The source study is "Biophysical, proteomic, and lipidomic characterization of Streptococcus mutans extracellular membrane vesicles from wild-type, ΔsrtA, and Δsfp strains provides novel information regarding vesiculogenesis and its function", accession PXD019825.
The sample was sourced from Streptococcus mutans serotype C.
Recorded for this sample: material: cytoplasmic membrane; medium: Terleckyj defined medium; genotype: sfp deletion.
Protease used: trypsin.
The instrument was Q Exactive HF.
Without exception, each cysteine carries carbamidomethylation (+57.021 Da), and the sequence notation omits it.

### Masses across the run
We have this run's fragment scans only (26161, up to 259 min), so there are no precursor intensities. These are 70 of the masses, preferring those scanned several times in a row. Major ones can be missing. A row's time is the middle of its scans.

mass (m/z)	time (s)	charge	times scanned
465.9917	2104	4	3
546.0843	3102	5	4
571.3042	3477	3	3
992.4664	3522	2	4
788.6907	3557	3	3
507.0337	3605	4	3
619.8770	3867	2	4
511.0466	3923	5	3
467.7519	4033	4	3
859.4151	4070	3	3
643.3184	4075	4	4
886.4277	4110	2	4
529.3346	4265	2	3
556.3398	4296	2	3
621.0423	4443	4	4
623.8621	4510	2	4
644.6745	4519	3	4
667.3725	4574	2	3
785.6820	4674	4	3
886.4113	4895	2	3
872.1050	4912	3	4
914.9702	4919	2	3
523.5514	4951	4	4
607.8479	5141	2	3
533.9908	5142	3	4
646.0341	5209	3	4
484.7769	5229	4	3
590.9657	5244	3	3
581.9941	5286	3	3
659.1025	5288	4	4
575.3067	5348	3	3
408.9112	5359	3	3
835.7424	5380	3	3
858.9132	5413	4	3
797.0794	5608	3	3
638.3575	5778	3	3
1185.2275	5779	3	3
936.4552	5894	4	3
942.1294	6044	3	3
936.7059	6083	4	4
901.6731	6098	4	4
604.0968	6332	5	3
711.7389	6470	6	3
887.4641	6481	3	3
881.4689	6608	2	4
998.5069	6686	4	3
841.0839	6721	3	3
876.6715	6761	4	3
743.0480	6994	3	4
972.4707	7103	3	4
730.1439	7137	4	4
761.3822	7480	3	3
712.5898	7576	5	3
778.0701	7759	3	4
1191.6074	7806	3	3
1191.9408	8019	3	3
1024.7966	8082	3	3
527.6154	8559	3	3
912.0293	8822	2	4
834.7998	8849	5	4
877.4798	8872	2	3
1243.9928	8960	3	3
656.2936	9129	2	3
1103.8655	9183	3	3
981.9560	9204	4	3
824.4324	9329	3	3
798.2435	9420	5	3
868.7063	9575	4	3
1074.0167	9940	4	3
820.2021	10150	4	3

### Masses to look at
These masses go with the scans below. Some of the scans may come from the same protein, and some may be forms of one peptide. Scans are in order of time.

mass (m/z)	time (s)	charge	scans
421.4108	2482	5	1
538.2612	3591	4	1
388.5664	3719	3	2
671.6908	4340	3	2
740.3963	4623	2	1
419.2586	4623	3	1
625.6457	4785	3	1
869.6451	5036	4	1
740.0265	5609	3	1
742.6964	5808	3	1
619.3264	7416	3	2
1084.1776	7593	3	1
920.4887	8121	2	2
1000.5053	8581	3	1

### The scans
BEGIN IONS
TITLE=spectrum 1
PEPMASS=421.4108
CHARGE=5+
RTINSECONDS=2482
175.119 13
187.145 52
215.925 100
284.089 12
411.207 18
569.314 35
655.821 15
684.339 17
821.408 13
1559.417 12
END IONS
Candidate sequences:
  EGDFITIQSYKHDGSLHR	60%
Protein: Nucleoside triphosphate/diphosphate phosphatase (SMU_1781, Q8DSK1), if the peptide is right
Labelled peaks:
| m/z | ion |
|---|---|
| 175.12 | y1 |
| 284.09 | b3-H2O |
| 411.21 | y7(2+) |
| 569.31 | y5 |
| 655.82 | y11-NH3(2+) |
| 684.34 | y6 |
| 821.41 | y7 |

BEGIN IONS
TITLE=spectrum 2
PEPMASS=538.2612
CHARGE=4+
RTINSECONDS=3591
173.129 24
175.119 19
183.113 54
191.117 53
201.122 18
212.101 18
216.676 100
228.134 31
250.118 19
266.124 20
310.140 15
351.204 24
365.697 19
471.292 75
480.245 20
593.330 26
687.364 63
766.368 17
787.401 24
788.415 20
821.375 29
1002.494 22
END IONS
Candidate sequences:
  LNYDLHQYTSQGHIEGFK	90%
Protein: Glycoside hydrolase family 25 protein (IGS65_004515, A0AAX1K624)
Labelled peaks:
| m/z | ion |
|---|---|
| 228.13 | b2 |
| 351.20 | y3 |
| 365.70 | y6(2+) |
| 480.25 | y4 |
| 593.33 | y5 |
| 766.37 | y13(2+) |
| 787.40 | y7 |
| 1002.49 | y9 |

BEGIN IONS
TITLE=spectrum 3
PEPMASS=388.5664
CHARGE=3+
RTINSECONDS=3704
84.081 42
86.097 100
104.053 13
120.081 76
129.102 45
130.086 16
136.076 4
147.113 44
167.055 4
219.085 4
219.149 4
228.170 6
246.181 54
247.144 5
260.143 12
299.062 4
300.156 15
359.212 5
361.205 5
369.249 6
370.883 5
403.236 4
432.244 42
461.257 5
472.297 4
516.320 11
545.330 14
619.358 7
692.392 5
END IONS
Candidate sequences:
  MKVIFLADVK	99%
Protein: Large ribosomal subunit protein bL9 (rplI, A0AAX1K1Y9)
Labelled peaks:
| m/z | ion |
|---|---|
| 84.08 | immonium K-NH3 |
| 86.10 | immonium L/I |
| 104.05 | immonium M |
| 120.08 | immonium F |
| 129.10 | y1-H2O |
| 130.09 | y1-NH3 |
| 147.11 | y1 |
| 228.17 | y2-H2O |
| 246.18 | y2 |
| 260.14 | b2 |
| 300.16 | internal-LAD |
| 359.21 | b3 |
| 361.21 | y3 |
| 432.24 | y4 |
| 472.30 | b4 |
| 545.33 | y5 |
| 619.36 | b5 |
| 692.39 | y6 |

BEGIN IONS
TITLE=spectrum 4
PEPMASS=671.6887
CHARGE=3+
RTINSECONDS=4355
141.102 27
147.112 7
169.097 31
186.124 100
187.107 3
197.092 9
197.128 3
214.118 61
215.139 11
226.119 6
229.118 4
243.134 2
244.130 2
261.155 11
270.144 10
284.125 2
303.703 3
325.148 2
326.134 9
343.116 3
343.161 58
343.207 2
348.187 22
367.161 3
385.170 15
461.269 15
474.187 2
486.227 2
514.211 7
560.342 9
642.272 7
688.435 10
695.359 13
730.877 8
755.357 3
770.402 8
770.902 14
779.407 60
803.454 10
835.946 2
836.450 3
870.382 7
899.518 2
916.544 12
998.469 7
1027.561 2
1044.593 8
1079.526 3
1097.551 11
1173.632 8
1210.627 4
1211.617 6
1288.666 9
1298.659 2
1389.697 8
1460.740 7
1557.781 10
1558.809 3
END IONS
Candidate sequences:
  NVEIPATDEQLDKVLSNK	99%
Protein: Glutamine synthetase (glnA, Q8DVU9)
Labelled peaks:
| m/z | ion |
|---|---|
| 141.10 | internal-PA-CO |
| 147.11 | y1 |
| 169.10 | internal-PA |
| 186.12 | a2 |
| 197.09 | b2-NH3 |
| 214.12 | b2 |
| 215.14 | internal-EI-CO |
| 229.12 | internal-VE |
| 243.13 | internal-EI |
| 244.13 | y2-NH3 |
| 261.16 | y2 |
| 270.14 | internal-PAT |
| 325.15 | b3-H2O |
| 326.13 | b3-NH3 |
| 343.16 | b3 |
| 348.19 | y3 |
| 385.17 | internal-PATD |
| 461.27 | y4 |
| 514.21 | internal-PATDE |
| 560.34 | y5 |
| 642.27 | internal-PATDEQ |
| 688.44 | y6 |
| 695.36 | y12(2+) |
| 730.88 | y13(2+) |
| 770.40 | y14-H2O(2+) |
| 770.90 | y14-NH3(2+) |
| 779.41 | y14(2+) |
| 803.45 | y7 |
| 835.95 | y15(2+) |
| 836.45 | y15(2+) iso1 |
| 899.52 | y8-NH3 |
| 916.54 | y8 |
| 1027.56 | y9-NH3 |
| 1044.59 | y9 |
| 1173.63 | y10 |
| 1288.67 | y11 |
| 1389.70 | y12 |
| 1460.74 | y13 |
| 1557.78 | y14 |

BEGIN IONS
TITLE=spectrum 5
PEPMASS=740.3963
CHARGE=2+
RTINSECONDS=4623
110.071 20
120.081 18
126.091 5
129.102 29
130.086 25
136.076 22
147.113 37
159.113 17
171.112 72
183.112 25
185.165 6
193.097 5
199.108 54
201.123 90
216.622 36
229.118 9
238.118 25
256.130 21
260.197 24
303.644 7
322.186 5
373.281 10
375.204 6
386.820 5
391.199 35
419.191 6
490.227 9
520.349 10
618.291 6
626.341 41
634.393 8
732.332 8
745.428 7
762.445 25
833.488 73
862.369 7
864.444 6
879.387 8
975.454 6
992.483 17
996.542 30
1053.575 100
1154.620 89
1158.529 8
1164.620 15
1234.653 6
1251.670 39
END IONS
Candidate sequences:
  EVPTGYAQNFLIK	99%
Protein: Large ribosomal subunit protein bL9 (rplI, A0AAX1K1Y9)
Labelled peaks:
| m/z | ion |
|---|---|
| 120.08 | immonium F |
| 129.10 | y1-H2O |
| 130.09 | y1-NH3 |
| 136.08 | immonium Y |
| 147.11 | y1 |
| 171.11 | internal-PT-CO |
| 199.11 | internal-PT |
| 201.12 | a2 |
| 229.12 | b2 |
| 238.12 | internal-PTG-H2O |
| 256.13 | internal-PTG |
| 260.20 | y2 |
| 373.28 | y3 |
| 375.20 | internal-NFL |
| 419.19 | internal-PTGY |
| 490.23 | internal-PTGYA |
| 520.35 | y4 |
| 618.29 | internal-PTGYAQ |
| 626.34 | y11(2+) |
| 634.39 | y5 |
| 745.43 | y6-NH3 |
| 762.45 | y6 |
| 833.49 | y7 |
| 996.54 | y8 |
| 1053.58 | y9 |
| 1154.62 | y10 |
| 1234.65 | y11-NH3 |
| 1251.67 | y11 |

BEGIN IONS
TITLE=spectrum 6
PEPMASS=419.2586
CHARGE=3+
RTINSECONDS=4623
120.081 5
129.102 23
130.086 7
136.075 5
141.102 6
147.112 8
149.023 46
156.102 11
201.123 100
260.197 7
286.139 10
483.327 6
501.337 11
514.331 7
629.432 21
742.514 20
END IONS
Candidate sequences:
  DIDGIIKLQIK	99%
Protein: Large ribosomal subunit protein bL9 (rplI, A0AAX1K1Y9)
Labelled peaks:
| m/z | ion |
|---|---|
| 129.10 | y1-H2O |
| 130.09 | y1-NH3 |
| 147.11 | y1 |
| 201.12 | a2 |
| 260.20 | y2 |
| 286.14 | internal-IDG |
| 483.33 | y4-H2O |
| 501.34 | y4 |
| 514.33 | y9(2+) |
| 629.43 | y5 |
| 742.51 | y6 |

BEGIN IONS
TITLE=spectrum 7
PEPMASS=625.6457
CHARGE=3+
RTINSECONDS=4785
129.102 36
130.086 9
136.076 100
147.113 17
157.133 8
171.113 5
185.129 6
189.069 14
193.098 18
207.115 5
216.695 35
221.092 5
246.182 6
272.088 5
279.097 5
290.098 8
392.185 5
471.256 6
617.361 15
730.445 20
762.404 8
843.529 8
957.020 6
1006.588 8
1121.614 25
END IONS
Candidate sequences:
  MGYSSDIDYILKENVK	99%
Protein: Nucleoside triphosphate/diphosphate phosphatase (SMU_1781, Q8DSK1)
Labelled peaks:
| m/z | ion |
|---|---|
| 129.10 | y1-H2O |
| 130.09 | y1-NH3 |
| 136.08 | immonium Y |
| 147.11 | y1 |
| 189.07 | b2 |
| 193.10 | internal-GY-CO |
| 221.09 | internal-GY |
| 246.18 | y2 |
| 272.09 | internal-SSD-H2O |
| 279.10 | internal-DY |
| 290.10 | internal-SSD |
| 471.26 | y4-H2O |
| 617.36 | y5 |
| 730.45 | y6 |
| 762.40 | y13(2+) |
| 843.53 | y7 |
| 1006.59 | y8 |
| 1121.61 | y9 |

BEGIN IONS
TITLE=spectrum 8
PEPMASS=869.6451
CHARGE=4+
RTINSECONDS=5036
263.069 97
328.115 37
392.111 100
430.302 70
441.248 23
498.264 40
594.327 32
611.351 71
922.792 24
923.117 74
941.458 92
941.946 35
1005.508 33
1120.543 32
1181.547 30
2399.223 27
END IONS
Candidate sequences:
  M(+15.99)DEFGNPTTEVNDKGGYFDLAPTDLADNTRR	60%
Protein: Glutamine synthetase (glnA, Q8DVU9), if the peptide is right
Labelled peaks:
| m/z | ion |
|---|---|
| 263.07 | b2 |
| 328.12 | b3-CH4SO |
| 392.11 | b3 |
| 922.79 | y25(3+) |
| 941.46 | y17(2+) |
| 1005.51 | y18(2+) |

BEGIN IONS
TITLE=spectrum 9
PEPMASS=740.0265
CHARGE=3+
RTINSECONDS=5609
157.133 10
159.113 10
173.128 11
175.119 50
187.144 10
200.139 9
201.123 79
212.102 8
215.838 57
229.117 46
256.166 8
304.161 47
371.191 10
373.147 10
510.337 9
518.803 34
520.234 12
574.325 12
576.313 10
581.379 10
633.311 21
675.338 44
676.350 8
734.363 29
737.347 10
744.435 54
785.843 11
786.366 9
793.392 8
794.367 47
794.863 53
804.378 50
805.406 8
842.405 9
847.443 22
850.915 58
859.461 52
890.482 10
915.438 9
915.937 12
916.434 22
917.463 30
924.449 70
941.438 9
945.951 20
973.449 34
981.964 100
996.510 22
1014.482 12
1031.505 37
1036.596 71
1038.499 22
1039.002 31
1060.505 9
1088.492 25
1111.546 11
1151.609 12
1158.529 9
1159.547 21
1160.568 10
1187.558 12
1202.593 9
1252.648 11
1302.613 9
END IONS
Candidate sequences: no peptide assigned

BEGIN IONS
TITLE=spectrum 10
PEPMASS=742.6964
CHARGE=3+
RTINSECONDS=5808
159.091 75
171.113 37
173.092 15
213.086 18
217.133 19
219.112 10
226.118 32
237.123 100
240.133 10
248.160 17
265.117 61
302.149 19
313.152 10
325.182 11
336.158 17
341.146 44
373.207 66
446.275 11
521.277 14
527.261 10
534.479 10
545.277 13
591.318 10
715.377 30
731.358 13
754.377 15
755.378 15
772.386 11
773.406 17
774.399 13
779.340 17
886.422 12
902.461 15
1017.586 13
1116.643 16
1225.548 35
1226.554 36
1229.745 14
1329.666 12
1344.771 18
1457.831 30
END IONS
Candidate sequences: no reliable match

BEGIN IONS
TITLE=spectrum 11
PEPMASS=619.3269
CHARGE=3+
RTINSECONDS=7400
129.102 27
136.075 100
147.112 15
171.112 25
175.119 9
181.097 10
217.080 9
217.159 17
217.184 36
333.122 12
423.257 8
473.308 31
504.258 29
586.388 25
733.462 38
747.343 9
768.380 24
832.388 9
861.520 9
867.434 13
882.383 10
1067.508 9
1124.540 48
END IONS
Candidate sequences:
  GM(+15.99)QLSEVAYQFLGGLVK	90%
Protein: Glutamine synthetase (glnA, Q8DVU9)
Labelled peaks:
| m/z | ion |
|---|---|
| 129.10 | y1-H2O |
| 136.08 | immonium Y |
| 147.11 | y1 |
| 171.11 | internal-VA |
| 217.08 | internal-SE |
| 333.12 | b3 |
| 473.31 | y5 |
| 586.39 | y6 |
| 733.46 | y7 |
| 832.39 | b8 |
| 861.52 | y8 |

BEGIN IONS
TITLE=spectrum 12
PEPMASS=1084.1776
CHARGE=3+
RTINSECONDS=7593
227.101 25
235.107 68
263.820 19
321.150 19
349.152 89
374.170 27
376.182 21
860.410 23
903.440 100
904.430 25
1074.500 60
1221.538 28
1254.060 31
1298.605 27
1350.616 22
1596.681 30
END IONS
Candidate sequences:
  SFNLGPEPEFFLFKMDEFGNPTTEVNDK as its M+1 isotope	90%
Protein: Glutamine synthetase (glnA, Q8DVU9)
Labelled peaks:
| m/z | ion |
|---|---|
| 227.10 | internal-PE |
| 235.11 | b2 |
| 349.15 | b3 |
| 374.17 | internal-PEF |
| 376.18 | y3 |
| 903.44 | y8 |
| 1074.50 | y10 |
| 1350.62 | y12 |
| 1596.68 | y14 |

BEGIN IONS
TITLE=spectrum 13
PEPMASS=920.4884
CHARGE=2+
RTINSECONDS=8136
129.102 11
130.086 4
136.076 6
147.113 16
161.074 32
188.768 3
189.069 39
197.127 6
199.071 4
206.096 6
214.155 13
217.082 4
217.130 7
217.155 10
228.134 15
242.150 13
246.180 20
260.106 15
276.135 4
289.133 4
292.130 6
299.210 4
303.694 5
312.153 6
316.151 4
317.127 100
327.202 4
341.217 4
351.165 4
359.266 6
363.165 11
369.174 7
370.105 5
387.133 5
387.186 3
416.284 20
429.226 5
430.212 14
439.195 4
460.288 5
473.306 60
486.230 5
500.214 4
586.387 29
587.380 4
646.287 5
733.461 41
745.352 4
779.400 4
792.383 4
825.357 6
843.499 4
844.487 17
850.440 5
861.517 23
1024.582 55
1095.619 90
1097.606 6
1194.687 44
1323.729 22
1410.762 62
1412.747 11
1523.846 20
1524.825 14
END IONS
Compared with scan 11, this peptide measures about 16.00 Da lighter. The peaks in common include that scan's y1, y5, y6, y7 and y8. Shifted by that mass: that scan's b3 to 317.13.
Candidate sequences:
  GMQLSEVAYQFLGGLVK	99%
Protein: Glutamine synthetase (glnA, Q8DVU9)
Labelled peaks:
| m/z | ion |
|---|---|
| 129.10 | y1-H2O |
| 130.09 | y1-NH3 |
| 136.08 | immonium Y |
| 147.11 | y1 |
| 161.07 | a2 |
| 189.07 | b2 |
| 199.07 | internal-SE-H2O |
| 214.16 | internal-QL-CO |
| 217.08 | internal-SE |
| 228.13 | internal-LGG |
| 242.15 | internal-QL |
| 246.18 | y2 |
| 260.11 | internal-MQ |
| 276.14 | internal-QF |
| 289.13 | a3 |
| 292.13 | internal-YQ |
| 316.15 | internal-SEV |
| 317.13 | b3 |
| 327.20 | internal-GGLV |
| 341.22 | internal-LGGL |
| 359.27 | y3 |
| 363.17 | internal-AYQ |
| 387.19 | internal-SEVA |
| 416.28 | y4 |
| 430.21 | b4 |
| 439.20 | internal-YQF |
| 473.31 | y5 |
| 500.21 | b5-NH3 |
| 586.39 | y6 |
| 646.29 | b6 |
| 733.46 | y7 |
| 745.35 | b7 |
| 844.49 | y8-NH3 |
| 861.52 | y8 |
| 1024.58 | y9 |
| 1095.62 | y10 |
| 1194.69 | y11 |
| 1323.73 | y12 |
| 1410.76 | y13 |
| 1523.85 | y14 |

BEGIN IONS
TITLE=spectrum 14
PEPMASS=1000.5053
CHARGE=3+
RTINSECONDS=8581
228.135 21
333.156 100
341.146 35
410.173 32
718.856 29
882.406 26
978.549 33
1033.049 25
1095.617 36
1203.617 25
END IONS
Candidate sequences:
  NAFFDPQDPKGMQLSEVAYQFLGGLVK	60%
Protein: Glutamine synthetase (glnA, Q8DVU9), if the peptide is right
Labelled peaks:
| m/z | ion |
|---|---|
| 228.14 | internal-LGG |
| 333.16 | b3 |
| 341.15 | internal-DPQ |
| 410.17 | internal-FFD |
| 1033.05 | y19(2+) |
| 1095.62 | y10 |

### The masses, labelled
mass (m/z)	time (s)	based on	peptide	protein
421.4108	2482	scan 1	EGDFITIQSYKHDGSLHR (uncertain)	SMU_1781, if the peptide is right
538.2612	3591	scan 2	LNYDLHQYTSQGHIEGFK	Glycoside hydrolase family 25 protein (A0AAX1K624)
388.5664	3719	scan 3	MKVIFLADVK	rplI
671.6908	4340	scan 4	NVEIPATDEQLDKVLSNK	glnA
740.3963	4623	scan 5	EVPTGYAQNFLIK	rplI
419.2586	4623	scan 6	DIDGIIKLQIK	rplI
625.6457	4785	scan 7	MGYSSDIDYILKENVK	SMU_1781
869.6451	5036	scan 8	M(+15.99)DEFGNPTTEVNDKGGYFDLAPTDLADNTRR (uncertain)	glnA, if the peptide is right
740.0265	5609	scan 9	no label	-
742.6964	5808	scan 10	no label	-
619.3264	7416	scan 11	GM(+15.99)QLSEVAYQFLGGLVK	glnA
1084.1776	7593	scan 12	SFNLGPEPEFFLFKMDEFGNPTTEVNDK as its M+1 isotope	glnA
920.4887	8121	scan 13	GMQLSEVAYQFLGGLVK	glnA
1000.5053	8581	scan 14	NAFFDPQDPKGMQLSEVAYQFLGGLVK (uncertain)	glnA, if the peptide is right

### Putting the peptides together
- Scans 3, 5 and 6: 3 peptides of Large ribosomal subunit protein bL9 (rplI, A0AAX1K1Y9). These scans cover residues 1-10, 20-32 and 138-148 of its 150 residues.
- Scans 4, 11, 12 and 13: 3 peptides of Glutamine synthetase (glnA, Q8DVU9). These scans cover residues 33-50, 127-154 and 268-284 of its 448 residues. Scans 8 and 14 may belong here too.